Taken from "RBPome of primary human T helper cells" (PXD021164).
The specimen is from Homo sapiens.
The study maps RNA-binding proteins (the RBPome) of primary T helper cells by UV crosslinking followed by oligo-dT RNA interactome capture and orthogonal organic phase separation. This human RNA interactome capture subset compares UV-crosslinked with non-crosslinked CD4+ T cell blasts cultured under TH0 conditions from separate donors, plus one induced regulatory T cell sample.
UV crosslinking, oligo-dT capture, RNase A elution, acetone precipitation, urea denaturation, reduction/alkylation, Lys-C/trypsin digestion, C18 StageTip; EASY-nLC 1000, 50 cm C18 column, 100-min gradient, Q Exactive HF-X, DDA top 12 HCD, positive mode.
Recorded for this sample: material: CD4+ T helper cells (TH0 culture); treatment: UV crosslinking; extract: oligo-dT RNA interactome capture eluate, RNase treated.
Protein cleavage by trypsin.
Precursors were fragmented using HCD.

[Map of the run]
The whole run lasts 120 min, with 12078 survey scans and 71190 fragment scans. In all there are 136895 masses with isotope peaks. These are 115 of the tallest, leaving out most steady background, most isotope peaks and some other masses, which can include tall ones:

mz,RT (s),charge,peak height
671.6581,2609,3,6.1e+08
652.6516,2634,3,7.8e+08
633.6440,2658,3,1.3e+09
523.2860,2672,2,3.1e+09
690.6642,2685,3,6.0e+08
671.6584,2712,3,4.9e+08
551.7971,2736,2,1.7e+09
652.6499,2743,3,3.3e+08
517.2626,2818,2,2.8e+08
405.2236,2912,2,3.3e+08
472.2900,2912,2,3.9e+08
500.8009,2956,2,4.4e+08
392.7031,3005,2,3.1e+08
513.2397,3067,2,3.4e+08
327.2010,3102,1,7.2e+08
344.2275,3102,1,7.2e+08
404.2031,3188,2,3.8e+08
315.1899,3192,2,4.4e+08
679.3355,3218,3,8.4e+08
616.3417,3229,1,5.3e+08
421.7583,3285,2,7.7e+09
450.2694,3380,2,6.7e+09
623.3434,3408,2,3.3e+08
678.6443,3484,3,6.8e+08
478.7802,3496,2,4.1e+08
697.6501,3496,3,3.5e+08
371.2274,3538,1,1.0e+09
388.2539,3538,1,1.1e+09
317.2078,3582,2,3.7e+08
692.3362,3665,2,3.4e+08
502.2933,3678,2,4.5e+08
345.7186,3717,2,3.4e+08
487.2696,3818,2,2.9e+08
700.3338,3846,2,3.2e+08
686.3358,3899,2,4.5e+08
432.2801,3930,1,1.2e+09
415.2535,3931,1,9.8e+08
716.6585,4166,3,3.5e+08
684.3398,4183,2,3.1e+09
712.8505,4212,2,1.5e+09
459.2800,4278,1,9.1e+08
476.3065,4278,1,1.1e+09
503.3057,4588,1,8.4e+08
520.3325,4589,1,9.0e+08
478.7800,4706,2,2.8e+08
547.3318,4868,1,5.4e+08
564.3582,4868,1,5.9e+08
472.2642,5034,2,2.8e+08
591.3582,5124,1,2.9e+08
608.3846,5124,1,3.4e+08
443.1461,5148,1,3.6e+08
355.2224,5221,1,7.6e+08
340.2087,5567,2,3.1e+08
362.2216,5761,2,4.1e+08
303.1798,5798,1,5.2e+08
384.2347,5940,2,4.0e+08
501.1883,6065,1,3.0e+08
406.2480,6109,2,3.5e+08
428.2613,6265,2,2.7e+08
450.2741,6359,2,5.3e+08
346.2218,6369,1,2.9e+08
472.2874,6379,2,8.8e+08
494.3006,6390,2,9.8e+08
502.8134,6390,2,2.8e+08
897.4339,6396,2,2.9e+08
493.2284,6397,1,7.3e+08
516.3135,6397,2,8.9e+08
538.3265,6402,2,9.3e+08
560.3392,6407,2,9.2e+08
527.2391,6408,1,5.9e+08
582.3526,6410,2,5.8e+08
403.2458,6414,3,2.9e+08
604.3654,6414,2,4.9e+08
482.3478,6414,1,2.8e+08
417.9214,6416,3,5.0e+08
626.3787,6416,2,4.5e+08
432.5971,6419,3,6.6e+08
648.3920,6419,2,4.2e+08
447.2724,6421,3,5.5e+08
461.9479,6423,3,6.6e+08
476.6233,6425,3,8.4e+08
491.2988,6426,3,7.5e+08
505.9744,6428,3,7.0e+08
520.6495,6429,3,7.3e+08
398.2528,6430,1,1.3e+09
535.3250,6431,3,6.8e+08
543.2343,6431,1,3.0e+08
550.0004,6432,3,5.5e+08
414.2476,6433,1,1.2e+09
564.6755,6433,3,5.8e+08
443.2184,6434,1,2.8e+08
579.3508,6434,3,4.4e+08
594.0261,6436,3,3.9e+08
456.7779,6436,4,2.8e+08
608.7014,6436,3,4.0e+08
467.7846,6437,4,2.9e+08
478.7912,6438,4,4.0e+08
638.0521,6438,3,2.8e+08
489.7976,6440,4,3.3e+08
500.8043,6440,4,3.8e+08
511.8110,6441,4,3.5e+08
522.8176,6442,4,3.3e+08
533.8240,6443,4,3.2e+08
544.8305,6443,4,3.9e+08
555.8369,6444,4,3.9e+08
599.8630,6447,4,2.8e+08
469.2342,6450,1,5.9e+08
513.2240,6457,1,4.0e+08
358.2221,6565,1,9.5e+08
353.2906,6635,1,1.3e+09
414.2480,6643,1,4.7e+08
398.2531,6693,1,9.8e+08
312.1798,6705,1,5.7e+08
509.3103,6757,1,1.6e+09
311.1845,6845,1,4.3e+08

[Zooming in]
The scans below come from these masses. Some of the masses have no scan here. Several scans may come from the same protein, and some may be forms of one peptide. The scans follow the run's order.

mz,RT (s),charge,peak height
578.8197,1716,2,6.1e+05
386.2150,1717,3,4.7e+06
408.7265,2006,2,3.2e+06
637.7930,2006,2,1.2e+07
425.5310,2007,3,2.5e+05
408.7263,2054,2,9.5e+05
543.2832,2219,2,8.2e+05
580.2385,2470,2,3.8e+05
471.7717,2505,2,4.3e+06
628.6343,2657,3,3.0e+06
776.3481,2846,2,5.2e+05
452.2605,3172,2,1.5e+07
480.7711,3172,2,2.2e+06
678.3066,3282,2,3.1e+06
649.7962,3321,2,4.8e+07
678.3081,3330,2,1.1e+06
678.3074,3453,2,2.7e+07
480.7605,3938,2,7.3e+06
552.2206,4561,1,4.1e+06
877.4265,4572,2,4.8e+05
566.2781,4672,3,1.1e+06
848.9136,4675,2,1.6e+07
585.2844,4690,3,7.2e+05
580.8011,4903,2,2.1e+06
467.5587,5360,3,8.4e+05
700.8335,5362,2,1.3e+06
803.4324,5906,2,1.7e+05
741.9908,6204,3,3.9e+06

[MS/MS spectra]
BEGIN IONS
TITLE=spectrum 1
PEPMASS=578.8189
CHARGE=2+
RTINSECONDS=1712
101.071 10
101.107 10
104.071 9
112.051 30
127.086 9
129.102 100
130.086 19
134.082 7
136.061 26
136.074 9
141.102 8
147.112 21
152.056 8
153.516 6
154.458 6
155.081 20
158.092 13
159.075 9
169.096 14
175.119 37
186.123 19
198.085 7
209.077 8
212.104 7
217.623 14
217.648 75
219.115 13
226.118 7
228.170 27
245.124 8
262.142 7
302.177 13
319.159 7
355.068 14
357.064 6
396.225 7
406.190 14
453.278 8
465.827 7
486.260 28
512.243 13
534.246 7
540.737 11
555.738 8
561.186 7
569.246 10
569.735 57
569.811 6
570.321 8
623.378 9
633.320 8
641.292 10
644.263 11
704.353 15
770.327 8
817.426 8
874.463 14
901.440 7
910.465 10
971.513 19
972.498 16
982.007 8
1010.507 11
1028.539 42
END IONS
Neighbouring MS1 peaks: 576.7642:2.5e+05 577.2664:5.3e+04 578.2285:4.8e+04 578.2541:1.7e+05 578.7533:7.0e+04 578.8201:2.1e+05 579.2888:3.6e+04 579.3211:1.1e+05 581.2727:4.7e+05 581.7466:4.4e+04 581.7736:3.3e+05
Putative IDs: {"KGPGLAVQSGDK": "99%"}
Interpreted peaks: immonium Q = 101.071; a(1) = 101.107; y(1)-H2O = 129.102; y(1)-NH3 = 130.086; y(1) = 147.112; b(2)-NH3 = 169.096; b(2) = 186.123; y(2) = 262.142; y(3) = 319.159; y(4) = 406.190; b(5) = 453.278; y(10)++ = 486.260; y(5) = 534.246; precursor-H2O++ = 569.811; b(7) = 623.378; y(6) = 633.320; y(7) = 704.353; y(8) = 817.426; y(9) = 874.463; y(10) = 971.513; b(11) = 1010.507; y(11) = 1028.539

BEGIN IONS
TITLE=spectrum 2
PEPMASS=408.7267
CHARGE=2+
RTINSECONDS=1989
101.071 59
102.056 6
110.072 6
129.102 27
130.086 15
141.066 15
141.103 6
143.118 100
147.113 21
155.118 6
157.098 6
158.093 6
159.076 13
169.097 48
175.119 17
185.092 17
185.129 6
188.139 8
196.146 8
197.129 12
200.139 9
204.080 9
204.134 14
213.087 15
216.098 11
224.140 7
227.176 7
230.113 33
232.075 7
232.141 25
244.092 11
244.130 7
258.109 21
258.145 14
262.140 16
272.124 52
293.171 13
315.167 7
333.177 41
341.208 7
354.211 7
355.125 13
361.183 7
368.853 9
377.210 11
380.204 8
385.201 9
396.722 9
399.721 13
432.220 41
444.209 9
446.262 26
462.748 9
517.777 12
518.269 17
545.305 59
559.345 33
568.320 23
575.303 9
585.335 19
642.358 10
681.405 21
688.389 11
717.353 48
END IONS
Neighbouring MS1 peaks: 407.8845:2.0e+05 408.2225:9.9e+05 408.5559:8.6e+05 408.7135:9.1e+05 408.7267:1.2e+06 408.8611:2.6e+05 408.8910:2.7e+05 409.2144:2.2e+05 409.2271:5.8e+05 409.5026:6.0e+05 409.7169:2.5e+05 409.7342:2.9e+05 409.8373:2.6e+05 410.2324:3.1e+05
Putative IDs: {"(+57.02)-AEIIADK": "85%"}
Interpreted peaks: a(1) = 101.071; immonium E = 102.056; y(1)-H2O = 129.102; y(1)-NH3 = 130.086; y(1) = 147.113; a(2) = 230.113; y(2)-H2O = 244.130; b(2) = 258.109; y(2) = 262.140; y(3)-H2O = 315.167; y(3) = 333.177; precursor-H2O++ = 399.721; y(4) = 446.262; y(5) = 559.345; y(6) = 688.389

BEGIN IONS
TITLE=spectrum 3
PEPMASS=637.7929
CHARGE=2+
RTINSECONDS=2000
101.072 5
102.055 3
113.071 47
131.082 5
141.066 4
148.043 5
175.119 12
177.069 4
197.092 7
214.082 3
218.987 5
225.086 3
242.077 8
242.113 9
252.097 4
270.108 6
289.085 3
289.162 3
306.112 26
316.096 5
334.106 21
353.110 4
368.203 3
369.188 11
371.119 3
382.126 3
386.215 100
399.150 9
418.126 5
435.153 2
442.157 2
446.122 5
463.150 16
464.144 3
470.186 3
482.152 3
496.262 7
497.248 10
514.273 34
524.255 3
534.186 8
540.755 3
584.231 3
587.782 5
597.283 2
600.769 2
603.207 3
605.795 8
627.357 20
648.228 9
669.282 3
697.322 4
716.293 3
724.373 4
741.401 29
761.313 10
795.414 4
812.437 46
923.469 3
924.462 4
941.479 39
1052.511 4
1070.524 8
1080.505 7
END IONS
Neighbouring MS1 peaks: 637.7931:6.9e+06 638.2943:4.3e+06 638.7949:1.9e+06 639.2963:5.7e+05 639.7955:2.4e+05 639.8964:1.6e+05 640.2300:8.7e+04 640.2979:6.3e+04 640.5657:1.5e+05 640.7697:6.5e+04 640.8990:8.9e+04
Putative IDs: {"(+57.02)-M(+15.99)EEANIQPNR": "90%"}
Interpreted peaks: immonium Q = 101.072; immonium E = 102.055; y(1) = 175.119; a(1) = 177.069; b(2)-CH4SO = 270.108; y(2) = 289.162; a(2) = 306.112; b(2)-H2O = 316.096; b(2) = 334.106; y(3)-H2O = 368.203; y(3)-NH3 = 369.188; y(3) = 386.215; b(3)-CH4SO = 399.150; a(3) = 435.153; b(3) = 463.150; b(4)-CH4SO = 470.186; y(4)-H2O = 496.262; y(4)-NH3 = 497.248; y(4) = 514.273; b(4) = 534.186; b(5)-CH4SO = 584.231; precursor-CH4SO++ = 605.795; y(5) = 627.357; b(5) = 648.228; y(6)-NH3 = 724.373; y(6) = 741.401; b(6) = 761.313; y(7)-NH3 = 795.414; y(7) = 812.437; y(8)-H2O = 923.469; y(8) = 941.479; y(9)-H2O = 1052.511; y(9) = 1070.524

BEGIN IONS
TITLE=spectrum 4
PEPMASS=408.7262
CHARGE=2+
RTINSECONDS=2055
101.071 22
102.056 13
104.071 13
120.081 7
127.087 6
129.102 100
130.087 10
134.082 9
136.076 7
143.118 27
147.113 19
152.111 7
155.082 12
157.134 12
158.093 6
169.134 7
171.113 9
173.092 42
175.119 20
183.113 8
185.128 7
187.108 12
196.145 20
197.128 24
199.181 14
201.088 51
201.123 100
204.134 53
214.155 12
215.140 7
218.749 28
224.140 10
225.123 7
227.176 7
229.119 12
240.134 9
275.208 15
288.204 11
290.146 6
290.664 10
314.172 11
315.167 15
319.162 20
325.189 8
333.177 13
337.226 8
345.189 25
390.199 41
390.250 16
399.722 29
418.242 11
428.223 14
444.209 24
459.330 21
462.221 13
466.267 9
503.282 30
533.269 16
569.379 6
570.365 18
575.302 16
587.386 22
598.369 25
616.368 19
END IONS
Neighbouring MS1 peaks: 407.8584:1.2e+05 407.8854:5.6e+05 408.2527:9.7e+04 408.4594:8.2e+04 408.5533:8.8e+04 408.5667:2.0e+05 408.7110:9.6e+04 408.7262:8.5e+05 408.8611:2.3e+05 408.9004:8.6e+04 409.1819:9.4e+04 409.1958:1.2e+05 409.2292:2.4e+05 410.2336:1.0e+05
Putative IDs: {"AEIIAD(+57.02)K": "75%"}
Interpreted peaks: immonium E = 102.056; y(1)-H2O = 129.102; y(1)-NH3 = 130.087; y(1) = 147.113; a(2) = 173.092; b(2) = 201.088; b(3) = 314.172; y(2) = 319.162; y(3) = 390.199; precursor-H2O++ = 399.722; y(4) = 503.282; y(5) = 616.368

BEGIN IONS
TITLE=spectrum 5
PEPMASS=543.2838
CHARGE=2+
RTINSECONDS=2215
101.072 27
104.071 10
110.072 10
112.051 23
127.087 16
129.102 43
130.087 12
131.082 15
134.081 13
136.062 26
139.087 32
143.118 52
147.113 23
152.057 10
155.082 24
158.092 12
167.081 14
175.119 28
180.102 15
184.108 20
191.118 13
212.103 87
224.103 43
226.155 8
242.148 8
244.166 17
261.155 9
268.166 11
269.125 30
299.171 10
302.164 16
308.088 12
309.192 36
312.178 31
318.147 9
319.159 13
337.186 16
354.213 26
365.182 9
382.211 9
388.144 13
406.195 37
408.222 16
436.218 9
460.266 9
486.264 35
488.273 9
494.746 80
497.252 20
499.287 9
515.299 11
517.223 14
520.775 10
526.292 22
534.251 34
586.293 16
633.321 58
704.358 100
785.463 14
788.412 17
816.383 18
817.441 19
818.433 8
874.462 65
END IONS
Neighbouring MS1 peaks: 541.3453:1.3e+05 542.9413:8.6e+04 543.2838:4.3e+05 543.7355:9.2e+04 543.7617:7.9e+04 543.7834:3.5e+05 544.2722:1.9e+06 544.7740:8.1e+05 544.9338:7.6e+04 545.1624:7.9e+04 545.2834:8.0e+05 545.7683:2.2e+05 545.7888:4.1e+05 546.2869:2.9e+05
Against scan 1, this peptide measures about 71.07 Da lighter. The peaks in common include scan 1's y(3), y(4), y(5), y(6), y(7), y(8), y(9) and y(10)++. Moved by the same mass: that scan's b(5) to 382.211 (b(4) here).
Putative IDs: {"(+57.02)-GPGLAVQSGDK": "55%"}
Interpreted peaks: immonium Q = 101.072; y(1)-H2O = 129.102; y(1)-NH3 = 130.087; y(1) = 147.113; a(2) = 184.108; b(2) = 212.103; int. GLA = 242.148; int. PGL = 268.166; b(3) = 269.125; int. AVQ = 299.171; y(3) = 319.159; a(4) = 354.213; b(4) = 382.211; int. QSGD = 388.144; y(4) = 406.195; y(10)++ = 486.264; y(5)-NH3 = 517.223; y(5) = 534.251; y(6) = 633.321; y(7) = 704.358; y(8) = 817.441; y(9) = 874.462

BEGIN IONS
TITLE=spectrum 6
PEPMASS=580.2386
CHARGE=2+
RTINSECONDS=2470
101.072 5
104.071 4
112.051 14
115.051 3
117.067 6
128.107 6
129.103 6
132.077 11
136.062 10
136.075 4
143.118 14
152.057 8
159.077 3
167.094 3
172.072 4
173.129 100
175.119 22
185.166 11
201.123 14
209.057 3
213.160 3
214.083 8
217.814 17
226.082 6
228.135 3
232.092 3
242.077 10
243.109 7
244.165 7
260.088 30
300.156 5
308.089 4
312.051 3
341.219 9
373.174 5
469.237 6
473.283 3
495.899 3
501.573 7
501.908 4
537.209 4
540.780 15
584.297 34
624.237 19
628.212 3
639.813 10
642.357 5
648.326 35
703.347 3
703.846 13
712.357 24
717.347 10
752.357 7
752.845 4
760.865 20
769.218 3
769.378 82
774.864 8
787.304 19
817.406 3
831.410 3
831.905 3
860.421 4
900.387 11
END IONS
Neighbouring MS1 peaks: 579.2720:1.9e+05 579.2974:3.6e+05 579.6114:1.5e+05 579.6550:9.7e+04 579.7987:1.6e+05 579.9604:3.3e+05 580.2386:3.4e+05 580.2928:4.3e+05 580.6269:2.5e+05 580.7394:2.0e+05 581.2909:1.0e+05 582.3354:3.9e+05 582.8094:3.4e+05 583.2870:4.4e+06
Putative IDs: {"(+57.02)-SDLYSSC(+57.02)DR": "55%", "SD(+57.02)LYSSC(+57.02)DR": "20%"}
Interpreted peaks, taking the likeliest candidate: a(1) = 117.067; immonium Y = 136.075; y(1) = 175.119; a(2) = 232.092; b(2)-H2O = 242.077; b(2) = 260.088; b(3) = 373.174; y(4) = 537.209; y(5) = 624.237; y(6) = 787.304; y(7) = 900.387

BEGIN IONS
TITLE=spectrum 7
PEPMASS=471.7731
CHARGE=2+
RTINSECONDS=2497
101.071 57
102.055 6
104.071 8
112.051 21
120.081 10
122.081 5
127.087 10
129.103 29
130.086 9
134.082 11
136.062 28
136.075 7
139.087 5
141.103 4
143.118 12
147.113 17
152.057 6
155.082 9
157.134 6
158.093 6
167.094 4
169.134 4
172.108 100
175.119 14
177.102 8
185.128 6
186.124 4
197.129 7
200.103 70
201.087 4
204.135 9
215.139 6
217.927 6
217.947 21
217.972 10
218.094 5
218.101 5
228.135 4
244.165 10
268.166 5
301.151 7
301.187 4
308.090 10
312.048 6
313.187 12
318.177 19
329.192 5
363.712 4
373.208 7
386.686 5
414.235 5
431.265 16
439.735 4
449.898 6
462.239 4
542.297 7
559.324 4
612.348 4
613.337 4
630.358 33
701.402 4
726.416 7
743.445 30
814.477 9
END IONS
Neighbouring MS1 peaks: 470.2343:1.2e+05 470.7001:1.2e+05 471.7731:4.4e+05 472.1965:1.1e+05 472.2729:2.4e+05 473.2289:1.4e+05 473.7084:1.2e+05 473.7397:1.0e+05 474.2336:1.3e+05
Putative IDs: {"(+57.02)-AAIAQLNGK": "85%"}
Interpreted peaks: a(1) = 101.071; y(1)-H2O = 129.103; y(1)-NH3 = 130.086; y(1) = 147.113; int. AI-CO = 157.134; a(2) = 172.108; int. AI = 185.128; y(2)-H2O = 186.124; b(2) = 200.103; y(2) = 204.135; int. LN = 228.135; y(3)-NH3 = 301.151; b(3) = 313.187; y(3) = 318.177; y(7)-NH3++ = 363.712; y(4)-NH3 = 414.235; y(4) = 431.265; y(5)-NH3 = 542.297; y(5) = 559.324; y(6)-NH3 = 613.337; y(6) = 630.358; y(7)-NH3 = 726.416; y(7) = 743.445; y(8) = 814.477

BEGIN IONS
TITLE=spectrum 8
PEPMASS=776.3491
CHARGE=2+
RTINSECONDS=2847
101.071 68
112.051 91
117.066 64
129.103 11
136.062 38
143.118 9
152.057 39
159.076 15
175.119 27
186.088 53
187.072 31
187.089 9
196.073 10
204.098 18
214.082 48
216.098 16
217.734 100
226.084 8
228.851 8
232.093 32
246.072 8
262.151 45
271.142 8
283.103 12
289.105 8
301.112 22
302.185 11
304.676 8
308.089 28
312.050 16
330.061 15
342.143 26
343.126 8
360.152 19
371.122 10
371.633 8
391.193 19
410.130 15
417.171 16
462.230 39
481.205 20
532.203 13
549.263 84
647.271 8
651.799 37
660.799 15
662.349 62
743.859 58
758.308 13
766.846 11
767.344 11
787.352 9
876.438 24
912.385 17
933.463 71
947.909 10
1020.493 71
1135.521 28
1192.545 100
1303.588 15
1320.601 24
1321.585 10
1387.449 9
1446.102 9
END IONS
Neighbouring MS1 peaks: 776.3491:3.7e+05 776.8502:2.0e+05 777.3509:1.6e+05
Putative IDs: {"(+57.02)-SSQGDSGVDLSAESR": "75%"}
Interpreted peaks: immonium Q = 101.071; a(1) = 117.066; int. SA = 159.076; y(1) = 175.119; int. QG = 186.088; a(2) = 204.098; b(2)-H2O = 214.082; int. SQ = 216.098; b(2) = 232.093; y(2) = 262.151; int. QGD = 301.112; b(3)-H2O = 342.143; b(3)-NH3 = 343.126; b(3) = 360.152; y(3) = 391.193; b(4) = 417.171; y(4) = 462.230; b(5) = 532.203; y(5) = 549.263; y(13)-H2O++ = 651.799; y(13)++ = 660.799; y(6) = 662.349; precursor-H2O++ = 767.344; y(8) = 876.438; y(9) = 933.463; y(10) = 1020.493; y(11) = 1135.521; y(12) = 1192.545; y(13) = 1320.601

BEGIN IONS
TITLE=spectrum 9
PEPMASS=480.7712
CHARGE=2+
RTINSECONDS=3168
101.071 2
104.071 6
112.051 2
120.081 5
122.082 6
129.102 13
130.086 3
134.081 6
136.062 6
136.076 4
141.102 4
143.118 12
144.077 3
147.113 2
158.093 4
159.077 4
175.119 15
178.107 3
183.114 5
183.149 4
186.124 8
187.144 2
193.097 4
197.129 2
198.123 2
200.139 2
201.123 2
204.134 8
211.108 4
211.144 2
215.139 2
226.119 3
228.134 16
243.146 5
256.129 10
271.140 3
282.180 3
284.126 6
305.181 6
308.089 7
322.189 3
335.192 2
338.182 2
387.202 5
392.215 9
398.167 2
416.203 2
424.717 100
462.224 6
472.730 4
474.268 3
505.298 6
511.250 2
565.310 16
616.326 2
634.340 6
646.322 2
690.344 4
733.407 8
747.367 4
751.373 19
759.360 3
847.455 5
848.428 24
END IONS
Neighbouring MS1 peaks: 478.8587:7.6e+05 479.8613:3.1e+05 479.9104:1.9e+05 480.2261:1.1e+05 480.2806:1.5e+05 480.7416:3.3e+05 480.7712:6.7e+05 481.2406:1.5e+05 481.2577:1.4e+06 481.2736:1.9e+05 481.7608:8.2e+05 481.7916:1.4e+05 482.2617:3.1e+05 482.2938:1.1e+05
Putative IDs: unidentified

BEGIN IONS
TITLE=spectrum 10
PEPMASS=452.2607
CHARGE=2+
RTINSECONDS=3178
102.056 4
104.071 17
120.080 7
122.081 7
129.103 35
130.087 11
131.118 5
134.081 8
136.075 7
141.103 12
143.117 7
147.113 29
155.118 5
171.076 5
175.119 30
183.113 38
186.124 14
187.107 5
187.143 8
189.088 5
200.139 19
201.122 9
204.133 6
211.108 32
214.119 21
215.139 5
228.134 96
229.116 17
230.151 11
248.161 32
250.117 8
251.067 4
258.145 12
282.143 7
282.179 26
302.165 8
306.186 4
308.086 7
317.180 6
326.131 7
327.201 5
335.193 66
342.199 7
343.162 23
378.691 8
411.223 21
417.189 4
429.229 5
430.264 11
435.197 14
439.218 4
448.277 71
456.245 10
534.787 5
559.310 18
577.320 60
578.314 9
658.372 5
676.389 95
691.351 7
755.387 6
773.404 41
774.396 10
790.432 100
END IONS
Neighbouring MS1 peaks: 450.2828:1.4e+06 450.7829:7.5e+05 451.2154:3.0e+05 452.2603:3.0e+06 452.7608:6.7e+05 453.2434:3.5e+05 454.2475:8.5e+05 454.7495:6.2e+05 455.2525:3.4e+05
Putative IDs: {"INVELSTK": "99%"}
Interpreted peaks: immonium E = 102.056; y(1)-H2O = 129.103; y(1)-NH3 = 130.087; y(1) = 147.113; int. ST-H2O = 171.076; int. LS-H2O = 183.113; int. NV-CO = 186.124; int. ST = 189.088; a(2) = 200.139; int. LS = 201.122; b(2)-NH3 = 211.108; int. NV = 214.119; b(2) = 228.134; int. VE = 229.116; y(2)-H2O = 230.151; y(2) = 248.161; y(3)-H2O = 317.180; b(3) = 327.201; y(3) = 335.193; int. NVE = 343.162; y(4)-H2O = 430.264; b(4)-NH3 = 439.218; y(4) = 448.277; b(4) = 456.245; y(5)-H2O = 559.310; y(5) = 577.320; y(6)-H2O = 658.372; y(6) = 676.389; y(7)-NH3 = 773.404; y(7) = 790.432

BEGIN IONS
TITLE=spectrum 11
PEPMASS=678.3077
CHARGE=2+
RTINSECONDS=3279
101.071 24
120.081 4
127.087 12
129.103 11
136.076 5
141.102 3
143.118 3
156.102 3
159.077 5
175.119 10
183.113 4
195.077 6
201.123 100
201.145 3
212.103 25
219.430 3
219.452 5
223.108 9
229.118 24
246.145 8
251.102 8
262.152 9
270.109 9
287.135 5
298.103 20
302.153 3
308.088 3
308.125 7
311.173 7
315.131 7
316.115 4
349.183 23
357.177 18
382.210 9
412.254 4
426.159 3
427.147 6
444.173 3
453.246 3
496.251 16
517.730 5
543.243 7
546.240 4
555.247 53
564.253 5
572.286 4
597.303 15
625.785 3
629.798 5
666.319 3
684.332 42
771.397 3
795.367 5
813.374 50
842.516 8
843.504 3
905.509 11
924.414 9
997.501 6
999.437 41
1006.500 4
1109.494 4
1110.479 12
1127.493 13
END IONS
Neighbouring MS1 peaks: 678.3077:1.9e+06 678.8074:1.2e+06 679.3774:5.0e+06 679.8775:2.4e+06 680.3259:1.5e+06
Putative IDs: {"DIQE(+57.02)ESTFSSR": "90%"}
Interpreted peaks: immonium Q = 101.071; immonium F = 120.081; y(1) = 175.119; a(2) = 201.123; b(2) = 229.118; y(2) = 262.152; int. QE(+57.02)-CO = 287.135; int. E(+57.02)E-H2O = 298.103; int. QE(+57.02) = 315.131; int. E(+57.02)E = 316.115; y(3) = 349.183; b(3) = 357.177; int. QE(+57.02)E-H2O = 426.159; int. QE(+57.02)E = 444.173; y(4) = 496.251; b(4) = 543.243; y(9)-H2O++ = 555.247; y(9)++ = 564.253; y(5) = 597.303; y(6)-H2O = 666.319; y(6) = 684.332; y(7)-H2O = 795.367; y(7) = 813.374; y(8) = 999.437; y(9)-H2O = 1109.494; y(9)-NH3 = 1110.479; y(9) = 1127.493

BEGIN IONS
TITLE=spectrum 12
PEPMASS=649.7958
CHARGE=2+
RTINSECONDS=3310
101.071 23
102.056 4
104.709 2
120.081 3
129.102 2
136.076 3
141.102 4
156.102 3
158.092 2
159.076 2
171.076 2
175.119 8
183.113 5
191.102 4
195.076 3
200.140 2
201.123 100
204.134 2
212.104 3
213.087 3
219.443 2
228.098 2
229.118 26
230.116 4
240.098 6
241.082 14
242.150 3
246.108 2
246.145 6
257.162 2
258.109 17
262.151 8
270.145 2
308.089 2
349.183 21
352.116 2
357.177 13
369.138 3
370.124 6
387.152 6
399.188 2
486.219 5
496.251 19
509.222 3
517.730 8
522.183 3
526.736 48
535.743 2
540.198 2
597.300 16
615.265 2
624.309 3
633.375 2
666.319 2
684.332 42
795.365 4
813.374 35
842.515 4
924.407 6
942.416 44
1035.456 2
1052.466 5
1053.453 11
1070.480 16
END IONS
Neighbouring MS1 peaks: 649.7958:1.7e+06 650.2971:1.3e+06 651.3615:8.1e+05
Relative to scan 11, the neutral mass is about 57.02 Da lighter. Recurring here: scan 11's b(3), y(1), y(2), y(3), y(4), y(5), y(6) and y(7). Moved by the same mass, divided by the ion's charge: scan 11's b(4) to 486.219, y(8) to 942.416, y(9) to 1070.480, y(9)++ to 535.743.
Putative IDs: {"DIQEESTFSSR": "99%"}
Interpreted peaks: immonium Q = 101.071; immonium E = 102.056; immonium F = 120.081; y(1)-NH3 = 158.092; y(1) = 175.119; a(2) = 201.123; b(2) = 229.118; int. QE-CO = 230.116; int. QE-H2O = 240.098; int. IQ = 242.150; int. QE = 258.109; y(2) = 262.151; y(3) = 349.183; b(3) = 357.177; int. QEE-H2O = 369.138; int. QEE = 387.152; b(4) = 486.219; y(4) = 496.251; y(9)-H2O++ = 526.736; y(9)++ = 535.743; y(5) = 597.300; b(5) = 615.265; y(6)-H2O = 666.319; y(6) = 684.332; y(7)-H2O = 795.365; y(7) = 813.374; y(8)-H2O = 924.407; y(8) = 942.416; y(9)-H2O = 1052.466; y(9)-NH3 = 1053.453; y(9) = 1070.480

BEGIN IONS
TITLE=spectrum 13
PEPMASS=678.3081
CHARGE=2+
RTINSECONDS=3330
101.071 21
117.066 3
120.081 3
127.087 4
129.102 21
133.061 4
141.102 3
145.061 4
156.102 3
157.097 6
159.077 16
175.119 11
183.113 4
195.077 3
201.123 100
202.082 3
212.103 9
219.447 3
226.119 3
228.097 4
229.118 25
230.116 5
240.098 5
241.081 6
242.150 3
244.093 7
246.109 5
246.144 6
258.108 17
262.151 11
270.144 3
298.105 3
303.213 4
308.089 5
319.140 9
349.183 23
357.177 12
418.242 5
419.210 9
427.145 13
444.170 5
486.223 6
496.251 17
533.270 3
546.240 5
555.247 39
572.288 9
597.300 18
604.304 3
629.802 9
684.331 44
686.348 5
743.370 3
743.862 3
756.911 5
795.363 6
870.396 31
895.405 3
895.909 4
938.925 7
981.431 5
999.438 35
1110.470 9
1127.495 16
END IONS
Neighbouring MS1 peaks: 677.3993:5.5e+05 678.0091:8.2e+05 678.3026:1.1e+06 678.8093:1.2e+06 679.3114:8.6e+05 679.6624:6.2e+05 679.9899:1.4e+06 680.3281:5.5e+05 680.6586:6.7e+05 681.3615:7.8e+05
Same precursor as scan 11. A modification may sit on another residue here, which would move the fragments between the two sites. Recurring here: that scan's y(1), y(2), y(3), y(4), y(5), y(6), y(8) and y(9).
Putative IDs: {"DIQEE(+57.02)STFSSR": "90%"}
Interpreted peaks: immonium Q = 101.071; immonium F = 120.081; y(1) = 175.119; a(2) = 201.123; b(2) = 229.118; int. QE-CO = 230.116; int. QE-H2O = 240.098; int. IQ = 242.150; int. QE = 258.108; y(2) = 262.151; y(3) = 349.183; b(3) = 357.177; int. QEE(+57.02) = 444.170; b(4) = 486.223; y(4) = 496.251; y(9)-H2O++ = 555.247; y(5) = 597.300; y(6) = 684.331; y(7) = 870.396; y(8)-H2O = 981.431; y(8) = 999.438; y(9)-NH3 = 1110.470; y(9) = 1127.495

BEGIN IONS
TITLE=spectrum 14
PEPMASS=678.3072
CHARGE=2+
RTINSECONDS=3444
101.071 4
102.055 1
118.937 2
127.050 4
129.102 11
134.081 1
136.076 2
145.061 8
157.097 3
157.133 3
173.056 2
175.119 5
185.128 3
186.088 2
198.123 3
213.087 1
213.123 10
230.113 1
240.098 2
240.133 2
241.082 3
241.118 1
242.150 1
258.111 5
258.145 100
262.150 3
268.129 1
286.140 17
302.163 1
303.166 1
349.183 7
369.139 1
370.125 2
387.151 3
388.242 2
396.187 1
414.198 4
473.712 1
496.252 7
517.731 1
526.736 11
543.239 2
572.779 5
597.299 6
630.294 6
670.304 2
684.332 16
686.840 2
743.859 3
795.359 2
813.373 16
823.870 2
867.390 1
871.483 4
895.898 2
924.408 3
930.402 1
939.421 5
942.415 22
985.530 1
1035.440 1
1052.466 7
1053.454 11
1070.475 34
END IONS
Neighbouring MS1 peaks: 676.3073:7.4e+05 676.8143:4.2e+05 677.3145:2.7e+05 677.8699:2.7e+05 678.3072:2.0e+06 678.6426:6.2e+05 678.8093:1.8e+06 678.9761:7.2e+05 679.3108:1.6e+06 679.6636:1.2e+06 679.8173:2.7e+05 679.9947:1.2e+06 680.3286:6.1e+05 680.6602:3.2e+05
Putative IDs: {"D(+57.02)IQEESTFSSR": "45%", "(+57.02)-DIQEESTFSSR": "40%"}
Interpreted peaks, taking the likeliest candidate: immonium Q = 101.071; immonium E = 102.055; a(1) = 145.061; y(1) = 175.119; int. QE-CO = 230.113; int. QE-H2O = 240.098; int. IQ = 242.150; int. QE = 258.111; a(2) = 258.145; y(2) = 262.150; b(2)-H2O = 268.129; b(2) = 286.140; y(3) = 349.183; int. QEE-H2O = 369.139; int. QEE = 387.151; b(3)-H2O = 396.187; b(3) = 414.198; y(4) = 496.252; y(9)-H2O++ = 526.736; b(4) = 543.239; y(5) = 597.299; y(6) = 684.332; y(7)-H2O = 795.359; y(7) = 813.373; y(8)-H2O = 924.408; y(8) = 942.415; y(9)-H2O = 1052.466; y(9)-NH3 = 1053.454; y(9) = 1070.475

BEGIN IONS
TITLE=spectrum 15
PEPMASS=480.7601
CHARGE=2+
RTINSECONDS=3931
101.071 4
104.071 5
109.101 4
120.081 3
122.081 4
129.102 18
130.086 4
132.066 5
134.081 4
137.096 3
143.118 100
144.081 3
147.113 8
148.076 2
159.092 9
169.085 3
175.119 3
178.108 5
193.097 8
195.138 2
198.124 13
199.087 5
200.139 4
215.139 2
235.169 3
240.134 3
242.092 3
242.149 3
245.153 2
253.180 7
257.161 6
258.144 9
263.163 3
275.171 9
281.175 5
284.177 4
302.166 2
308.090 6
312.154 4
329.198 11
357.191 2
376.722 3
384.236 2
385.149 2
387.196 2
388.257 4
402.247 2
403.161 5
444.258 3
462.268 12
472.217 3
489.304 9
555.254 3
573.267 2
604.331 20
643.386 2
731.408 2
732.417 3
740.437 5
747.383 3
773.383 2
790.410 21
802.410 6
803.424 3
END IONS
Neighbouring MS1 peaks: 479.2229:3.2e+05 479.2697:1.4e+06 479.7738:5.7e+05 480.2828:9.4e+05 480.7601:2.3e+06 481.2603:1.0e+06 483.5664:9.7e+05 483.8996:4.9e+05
Putative IDs: {"(+57.02)-IWDTLQK": "90%"}
Interpreted peaks: immonium Q = 101.071; y(1)-H2O = 129.102; y(1)-NH3 = 130.086; a(1) = 143.118; y(1) = 147.113; immonium W = 159.092; int. TL = 215.139; int. LQ = 242.149; y(4)++ = 245.153; y(2)-H2O = 257.161; y(2)-NH3 = 258.144; y(2) = 275.171; a(2) = 329.198; b(2) = 357.191; int. WDT-H2O = 385.149; y(6)-NH3++ = 387.196; y(3) = 388.257; int. WDT = 403.161; b(3) = 472.217; y(4) = 489.304; b(4)-H2O = 555.254; b(4) = 573.267; y(5) = 604.331; y(6)-NH3 = 773.383; y(6) = 790.410

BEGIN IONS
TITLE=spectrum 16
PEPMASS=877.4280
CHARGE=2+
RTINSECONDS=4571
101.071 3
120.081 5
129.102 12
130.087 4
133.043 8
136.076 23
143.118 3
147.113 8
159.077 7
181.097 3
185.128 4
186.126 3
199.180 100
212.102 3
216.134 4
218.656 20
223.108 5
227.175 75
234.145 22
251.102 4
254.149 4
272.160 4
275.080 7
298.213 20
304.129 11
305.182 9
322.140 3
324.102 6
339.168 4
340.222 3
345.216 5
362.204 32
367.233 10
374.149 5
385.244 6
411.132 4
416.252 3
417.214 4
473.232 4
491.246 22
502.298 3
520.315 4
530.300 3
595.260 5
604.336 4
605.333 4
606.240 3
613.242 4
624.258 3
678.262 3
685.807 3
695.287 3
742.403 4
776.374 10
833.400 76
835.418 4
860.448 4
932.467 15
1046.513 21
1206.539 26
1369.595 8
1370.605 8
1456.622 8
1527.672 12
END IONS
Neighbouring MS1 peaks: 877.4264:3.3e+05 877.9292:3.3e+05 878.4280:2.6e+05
Putative IDs: {"LIASYC(+57.02)NVGD(+57.02)IEGASK": "90%"}
Interpreted peaks: y(1)-H2O = 129.102; y(1)-NH3 = 130.087; immonium C(cam) = 133.043; immonium Y = 136.076; y(1) = 147.113; int. AS = 159.077; int. IA = 185.128; a(2) = 199.180; y(2)-H2O = 216.134; int. SY-CO = 223.108; b(2) = 227.175; y(2) = 234.145; int. SY = 251.102; int. IAS-H2O = 254.149; int. IAS = 272.160; int. C(+57.02)N = 275.080; b(3) = 298.213; int. ASY-H2O = 304.129; y(3) = 305.182; int. ASY = 322.140; int. YC(+57.02) = 324.102; y(4) = 362.204; b(4)-H2O = 367.233; int. C(+57.02)NV = 374.149; b(4) = 385.244; int. SYC(+57.02) = 411.132; y(5)-H2O = 473.232; y(5) = 491.246; b(5)-H2O = 530.300; y(11)-NH3++ = 595.260; y(6) = 604.336; y(7) = 776.374; y(8) = 833.400; y(9) = 932.467; y(10) = 1046.513; y(11) = 1206.539; y(12) = 1369.595; y(12) isotope = 1370.605; y(14) = 1527.672

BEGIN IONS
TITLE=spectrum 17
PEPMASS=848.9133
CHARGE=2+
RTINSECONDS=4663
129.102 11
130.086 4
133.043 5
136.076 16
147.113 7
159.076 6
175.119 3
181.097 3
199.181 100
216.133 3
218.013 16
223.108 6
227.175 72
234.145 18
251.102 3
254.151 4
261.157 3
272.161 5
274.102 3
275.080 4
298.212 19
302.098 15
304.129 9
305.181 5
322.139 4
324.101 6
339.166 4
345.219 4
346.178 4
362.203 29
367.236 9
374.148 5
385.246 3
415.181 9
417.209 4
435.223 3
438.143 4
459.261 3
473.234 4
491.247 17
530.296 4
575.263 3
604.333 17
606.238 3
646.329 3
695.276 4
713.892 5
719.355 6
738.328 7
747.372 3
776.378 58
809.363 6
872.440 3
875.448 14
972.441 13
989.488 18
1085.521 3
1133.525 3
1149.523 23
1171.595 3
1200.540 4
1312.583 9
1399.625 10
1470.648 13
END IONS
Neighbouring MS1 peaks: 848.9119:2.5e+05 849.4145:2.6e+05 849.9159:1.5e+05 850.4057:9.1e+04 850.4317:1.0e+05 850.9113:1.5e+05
Against scan 16, this peptide measures about 57.03 Da lighter. Recurring here: scan 16's b(3), b(4), y(1), y(2), y(3), y(4), y(5) and y(6). Shifted by that mass: scan 16's y(7) to 719.355, y(8) to 776.378, y(9) to 875.448, y(10) to 989.488, y(11) to 1149.523.
Putative IDs: {"LIASYC(+57.02)NVGDIEGASK": "99%"}
Interpreted peaks: y(1)-H2O = 129.102; y(1)-NH3 = 130.086; immonium C(cam) = 133.043; immonium Y = 136.076; y(1) = 147.113; int. AS = 159.076; a(2) = 199.181; y(2)-H2O = 216.133; int. SY-CO = 223.108; b(2) = 227.175; y(2) = 234.145; int. SY = 251.102; int. IAS-H2O = 254.151; int. IAS = 272.161; int. C(+57.02)N = 275.080; b(3) = 298.212; int. ASY-H2O = 304.129; y(3) = 305.181; int. ASY = 322.139; int. YC(+57.02) = 324.101; y(4) = 362.203; b(4)-H2O = 367.236; int. C(+57.02)NV = 374.148; b(4) = 385.246; int. GDIE = 415.181; int. IASY = 435.223; int. YC(+57.02)N = 438.143; y(5)-H2O = 473.234; y(5) = 491.247; b(5)-H2O = 530.296; y(11)++ = 575.263; y(6) = 604.333; y(7) = 719.355; y(8) = 776.378; y(9) = 875.448; y(10) = 989.488; y(11) = 1149.523; y(12) = 1312.583; y(13) = 1399.625; y(14) = 1470.648

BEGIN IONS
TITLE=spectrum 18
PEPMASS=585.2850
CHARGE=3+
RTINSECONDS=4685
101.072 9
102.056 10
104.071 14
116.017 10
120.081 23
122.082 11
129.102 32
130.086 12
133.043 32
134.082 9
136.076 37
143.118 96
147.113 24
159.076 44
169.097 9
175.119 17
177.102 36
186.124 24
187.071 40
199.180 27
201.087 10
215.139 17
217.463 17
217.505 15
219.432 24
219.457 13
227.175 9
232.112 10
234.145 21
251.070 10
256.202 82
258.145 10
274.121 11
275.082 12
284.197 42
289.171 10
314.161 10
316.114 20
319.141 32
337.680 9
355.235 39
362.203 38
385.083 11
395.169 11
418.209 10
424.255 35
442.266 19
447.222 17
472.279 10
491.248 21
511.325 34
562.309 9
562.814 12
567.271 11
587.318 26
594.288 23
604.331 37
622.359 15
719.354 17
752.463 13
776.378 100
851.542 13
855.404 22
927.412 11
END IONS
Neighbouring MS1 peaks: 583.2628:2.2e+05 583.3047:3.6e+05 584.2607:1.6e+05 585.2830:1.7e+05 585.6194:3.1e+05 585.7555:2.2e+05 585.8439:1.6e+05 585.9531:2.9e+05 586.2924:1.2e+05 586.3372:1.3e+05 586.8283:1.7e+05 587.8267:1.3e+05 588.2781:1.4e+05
The same neutral mass as scan 16, at another charge, but 2 min later. A modification may sit on another residue here, which would move the fragments between the two sites. Shared peaks include that scan's y(1), y(2), y(4), y(5) and y(6).
Putative IDs: {"(+57.02)-LIASYC(+57.02)NVGDIEGASK": "75%"}
Interpreted peaks: immonium E = 102.056; y(1)-H2O = 129.102; y(1)-NH3 = 130.086; immonium C(cam) = 133.043; immonium Y = 136.076; a(1) = 143.118; y(1) = 147.113; int. AS = 159.076; int. EG = 187.071; y(2) = 234.145; a(2) = 256.202; int. C(+57.02)N = 275.082; b(2) = 284.197; b(3) = 355.235; y(4) = 362.203; b(4)-H2O = 424.255; b(4) = 442.266; y(5) = 491.248; b(5)-H2O = 587.318; y(6) = 604.331; y(7) = 719.354; y(8) = 776.378

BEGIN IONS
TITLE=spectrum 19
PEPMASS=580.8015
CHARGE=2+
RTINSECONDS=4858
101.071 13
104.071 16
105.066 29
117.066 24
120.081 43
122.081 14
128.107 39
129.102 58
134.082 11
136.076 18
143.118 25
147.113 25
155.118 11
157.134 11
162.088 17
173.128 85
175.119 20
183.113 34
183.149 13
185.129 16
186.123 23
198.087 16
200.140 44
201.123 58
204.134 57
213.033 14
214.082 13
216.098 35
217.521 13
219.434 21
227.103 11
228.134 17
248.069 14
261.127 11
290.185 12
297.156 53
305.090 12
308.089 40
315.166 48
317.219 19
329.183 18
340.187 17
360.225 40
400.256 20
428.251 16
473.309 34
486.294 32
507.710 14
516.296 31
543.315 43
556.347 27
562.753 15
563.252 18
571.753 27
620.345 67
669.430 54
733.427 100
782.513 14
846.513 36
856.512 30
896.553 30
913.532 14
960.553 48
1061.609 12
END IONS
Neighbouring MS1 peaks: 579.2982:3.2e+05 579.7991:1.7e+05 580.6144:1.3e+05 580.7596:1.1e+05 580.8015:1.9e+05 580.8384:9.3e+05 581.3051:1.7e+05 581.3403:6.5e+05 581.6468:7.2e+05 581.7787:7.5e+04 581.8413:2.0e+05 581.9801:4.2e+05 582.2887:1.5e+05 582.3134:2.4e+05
Putative IDs: {"SC(+57.02)GSLLPE(+57.02)LK": "15%", "SC(+57.02)GSLLPELK(+57.02)": "15%"}
Interpreted peaks, taking the likeliest candidate: y(1)-H2O = 129.102; y(1) = 147.113; b(2) = 248.069; b(3) = 305.090; y(3)-H2O = 428.251; y(4) = 543.315; y(7) = 856.512; y(8) = 913.532

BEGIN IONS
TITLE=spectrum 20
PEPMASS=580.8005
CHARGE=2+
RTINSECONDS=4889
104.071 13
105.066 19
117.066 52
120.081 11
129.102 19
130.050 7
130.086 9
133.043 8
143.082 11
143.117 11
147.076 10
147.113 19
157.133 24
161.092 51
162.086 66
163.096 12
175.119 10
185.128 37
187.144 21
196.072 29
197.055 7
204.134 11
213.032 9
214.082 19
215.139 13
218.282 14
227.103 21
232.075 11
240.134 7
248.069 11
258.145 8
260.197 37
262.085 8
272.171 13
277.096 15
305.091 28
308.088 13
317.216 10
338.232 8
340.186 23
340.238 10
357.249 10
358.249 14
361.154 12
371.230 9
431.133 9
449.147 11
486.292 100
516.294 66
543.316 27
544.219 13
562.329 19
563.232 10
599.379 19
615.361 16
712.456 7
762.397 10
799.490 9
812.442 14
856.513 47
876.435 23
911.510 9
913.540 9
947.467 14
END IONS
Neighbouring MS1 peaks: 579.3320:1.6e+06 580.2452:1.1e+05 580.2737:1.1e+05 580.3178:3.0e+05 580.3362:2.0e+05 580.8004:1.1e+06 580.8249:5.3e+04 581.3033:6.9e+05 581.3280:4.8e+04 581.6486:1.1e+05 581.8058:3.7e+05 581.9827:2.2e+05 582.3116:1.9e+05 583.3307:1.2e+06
Putative IDs: {"(+57.02)-SC(+57.02)GSLLPELK": "70%"}
Interpreted peaks: a(1) = 117.066; y(1)-H2O = 129.102; y(1)-NH3 = 130.086; immonium C(cam) = 133.043; y(1) = 147.113; int. GSL-H2O = 240.134; int. GSL = 258.145; y(2) = 260.197; a(2) = 277.096; b(2) = 305.091; int. LPE = 340.186; y(3)-H2O = 371.230; b(4)-H2O = 431.133; b(4) = 449.147; y(4) = 486.292; b(5)-H2O = 544.219; y(5) = 599.379; y(6) = 712.456; y(7) = 799.490; y(8) = 856.513

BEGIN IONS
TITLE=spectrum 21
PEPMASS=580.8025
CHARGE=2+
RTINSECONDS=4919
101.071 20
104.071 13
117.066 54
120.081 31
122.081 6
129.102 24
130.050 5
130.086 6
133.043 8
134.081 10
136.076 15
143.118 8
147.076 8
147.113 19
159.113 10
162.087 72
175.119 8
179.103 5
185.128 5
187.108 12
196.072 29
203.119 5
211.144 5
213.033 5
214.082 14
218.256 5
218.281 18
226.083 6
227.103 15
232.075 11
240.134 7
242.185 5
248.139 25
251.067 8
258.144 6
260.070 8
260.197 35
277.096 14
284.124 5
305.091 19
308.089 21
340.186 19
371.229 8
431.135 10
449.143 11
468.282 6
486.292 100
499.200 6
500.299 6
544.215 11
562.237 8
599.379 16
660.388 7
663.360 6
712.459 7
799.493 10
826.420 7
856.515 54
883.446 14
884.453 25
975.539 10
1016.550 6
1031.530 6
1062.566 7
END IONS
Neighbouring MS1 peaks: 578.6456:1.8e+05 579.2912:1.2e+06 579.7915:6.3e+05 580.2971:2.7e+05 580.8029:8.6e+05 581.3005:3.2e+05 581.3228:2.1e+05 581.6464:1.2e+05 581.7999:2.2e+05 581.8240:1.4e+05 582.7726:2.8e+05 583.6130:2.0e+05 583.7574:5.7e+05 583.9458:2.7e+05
Putative IDs: {"(+57.02)-SC(+57.02)GSLLPELK": "85%"}
Interpreted peaks: a(1) = 117.066; y(1)-H2O = 129.102; y(1)-NH3 = 130.086; immonium C(cam) = 133.043; y(1) = 147.113; int. LP = 211.144; int. PE = 227.103; int. GSL-H2O = 240.134; y(2)-H2O = 242.185; int. GSL = 258.144; y(2) = 260.197; a(2) = 277.096; b(2) = 305.091; int. LPE = 340.186; y(3)-H2O = 371.229; b(4)-H2O = 431.135; b(4) = 449.143; y(4)-H2O = 468.282; y(4) = 486.292; b(5)-H2O = 544.215; y(5) = 599.379; y(6) = 712.459; y(7) = 799.493; y(8) = 856.515; y(9) = 1016.550

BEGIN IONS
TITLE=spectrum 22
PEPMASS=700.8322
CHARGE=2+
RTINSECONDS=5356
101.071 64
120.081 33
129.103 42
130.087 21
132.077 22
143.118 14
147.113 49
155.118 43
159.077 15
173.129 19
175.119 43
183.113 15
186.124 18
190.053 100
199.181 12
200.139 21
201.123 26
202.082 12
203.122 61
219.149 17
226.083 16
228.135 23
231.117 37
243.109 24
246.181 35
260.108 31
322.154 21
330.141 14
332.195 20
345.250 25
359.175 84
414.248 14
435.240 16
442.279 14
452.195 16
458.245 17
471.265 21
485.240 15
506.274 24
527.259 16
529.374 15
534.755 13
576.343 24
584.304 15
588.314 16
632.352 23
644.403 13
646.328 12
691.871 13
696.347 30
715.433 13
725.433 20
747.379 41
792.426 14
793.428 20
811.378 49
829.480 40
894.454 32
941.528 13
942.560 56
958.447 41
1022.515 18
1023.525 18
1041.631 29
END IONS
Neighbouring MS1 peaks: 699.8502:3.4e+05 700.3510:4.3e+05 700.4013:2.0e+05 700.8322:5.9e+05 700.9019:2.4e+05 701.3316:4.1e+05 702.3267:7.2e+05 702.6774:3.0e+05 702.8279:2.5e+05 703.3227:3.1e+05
Putative IDs: {"ISNQFDW(+3.99)ALM(+15.99)R": "90%"}
Interpreted peaks: immonium Q = 101.071; immonium F = 120.081; a(2) = 173.129; y(1) = 175.119; b(2)-H2O = 183.113; b(2) = 201.123; y(2) = 322.154; y(3) = 435.240; y(4)-CH4SO = 442.279; y(4) = 506.274; y(8)-H2O++ = 534.755; y(5)-CH4SO = 632.352; y(5) = 696.347; y(6)-CH4SO = 747.379; y(6) = 811.378; y(7) = 958.447

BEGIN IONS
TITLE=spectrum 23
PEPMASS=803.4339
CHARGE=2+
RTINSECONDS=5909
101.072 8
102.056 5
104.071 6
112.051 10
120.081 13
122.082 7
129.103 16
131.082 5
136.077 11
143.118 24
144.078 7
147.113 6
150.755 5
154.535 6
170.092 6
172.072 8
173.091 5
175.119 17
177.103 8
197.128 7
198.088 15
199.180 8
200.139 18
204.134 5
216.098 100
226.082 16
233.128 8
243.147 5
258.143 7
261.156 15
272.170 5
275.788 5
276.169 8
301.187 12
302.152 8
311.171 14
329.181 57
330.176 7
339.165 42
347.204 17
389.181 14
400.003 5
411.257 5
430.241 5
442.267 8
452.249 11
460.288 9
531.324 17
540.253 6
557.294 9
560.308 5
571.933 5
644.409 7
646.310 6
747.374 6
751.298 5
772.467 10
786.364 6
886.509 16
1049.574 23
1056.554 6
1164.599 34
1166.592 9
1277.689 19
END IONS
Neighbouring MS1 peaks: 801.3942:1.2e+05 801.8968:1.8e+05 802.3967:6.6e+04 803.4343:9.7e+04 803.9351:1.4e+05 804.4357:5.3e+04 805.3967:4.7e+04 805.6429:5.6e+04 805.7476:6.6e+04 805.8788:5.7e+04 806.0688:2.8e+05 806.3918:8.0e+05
Putative IDs: {"(+57.02)-TGLIDYNQLALTAR": "70%"}
Interpreted peaks: immonium Q = 101.072; a(1) = 131.082; immonium Y = 136.077; int. TA = 173.091; y(1) = 175.119; b(2)-H2O = 198.088; b(2) = 216.098; a(3) = 301.187; b(3)-H2O = 311.171; b(3) = 329.181; y(3)-NH3 = 330.176; y(3) = 347.204; b(4) = 442.267; y(4) = 460.288; y(5) = 531.324; b(5) = 557.294; y(6) = 644.409; y(7) = 772.467; y(8) = 886.509; y(9) = 1049.574; y(10) = 1164.599; y(11) = 1277.689

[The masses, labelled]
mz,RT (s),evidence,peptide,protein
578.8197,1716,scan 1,KGPGLAVQSGDK,RBM14
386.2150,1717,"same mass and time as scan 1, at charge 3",KGPGLAVQSGDK,RBM14
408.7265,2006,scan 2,(+57.02)-AEIIADK,HNRNPA0
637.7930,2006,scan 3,(+57.02)-M(+15.99)EEANIQPNR,LRPPRC
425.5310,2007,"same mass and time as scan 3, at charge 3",(+57.02)-M(+15.99)EEANIQPNR,LRPPRC
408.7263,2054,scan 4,AEIIAD(+57.02)K (uncertain),"HNRNPA0, if the peptide is right"
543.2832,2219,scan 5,(+57.02)-GPGLAVQSGDK (uncertain),"RBM14, if the peptide is right"
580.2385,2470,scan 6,(+57.02)-SDLYSSC(+57.02)DR (uncertain),"RBMXL1, if the peptide is right"
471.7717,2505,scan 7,(+57.02)-AAIAQLNGK,RBM14
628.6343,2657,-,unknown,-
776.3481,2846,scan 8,(+57.02)-SSQGDSGVDLSAESR (uncertain),"PRRC2B, if the peptide is right"
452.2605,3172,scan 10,INVELSTK,RBM14
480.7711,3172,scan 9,unknown,-
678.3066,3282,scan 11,DIQE(+57.02)ESTFSSR,LRPPRC
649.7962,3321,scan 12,DIQEESTFSSR,LRPPRC
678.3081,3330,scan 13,DIQEE(+57.02)STFSSR,LRPPRC
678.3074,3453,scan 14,D(+57.02)IQEESTFSSR (site uncertain),LRPPRC
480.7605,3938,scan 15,(+57.02)-IWDTLQK,LRPPRC
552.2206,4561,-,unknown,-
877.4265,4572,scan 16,LIASYC(+57.02)NVGD(+57.02)IEGASK,LRPPRC
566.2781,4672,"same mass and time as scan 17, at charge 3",LIASYC(+57.02)NVGDIEGASK,LRPPRC
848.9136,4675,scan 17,LIASYC(+57.02)NVGDIEGASK,LRPPRC
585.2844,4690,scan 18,(+57.02)-LIASYC(+57.02)NVGDIEGASK (uncertain),"LRPPRC, if the peptide is right"
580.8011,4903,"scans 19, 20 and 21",(+57.02)-SC(+57.02)GSLLPELK,LRPPRC
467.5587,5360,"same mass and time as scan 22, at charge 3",ISNQFDW(+3.99)ALM(+15.99)R,LRPPRC
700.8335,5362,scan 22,ISNQFDW(+3.99)ALM(+15.99)R,LRPPRC
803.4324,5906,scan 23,(+57.02)-TGLIDYNQLALTAR (uncertain),"SHMT2, if the peptide is right"
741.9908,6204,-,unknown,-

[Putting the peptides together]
- Scans 1, 7 and 10: 3 peptides of RNA-binding protein 14 (RBM14, Q96PK6). These scans cover residues 127-135, 142-149 and 153-164 of its 669 residues. Scan 5 may belong here too.
- Scans 3, 11, 12, 13, 14, 15, 16, 17, 21 and 22: 6 peptides of Leucine-rich PPR motif-containing protein, mitochondrial (LRPPRC, P42704). These scans cover residues 67-77, 79-89, 129-138, 149-155, 188-197 and 203-218 of its 1394 residues. Scans 18, 19 and 20 may belong here too.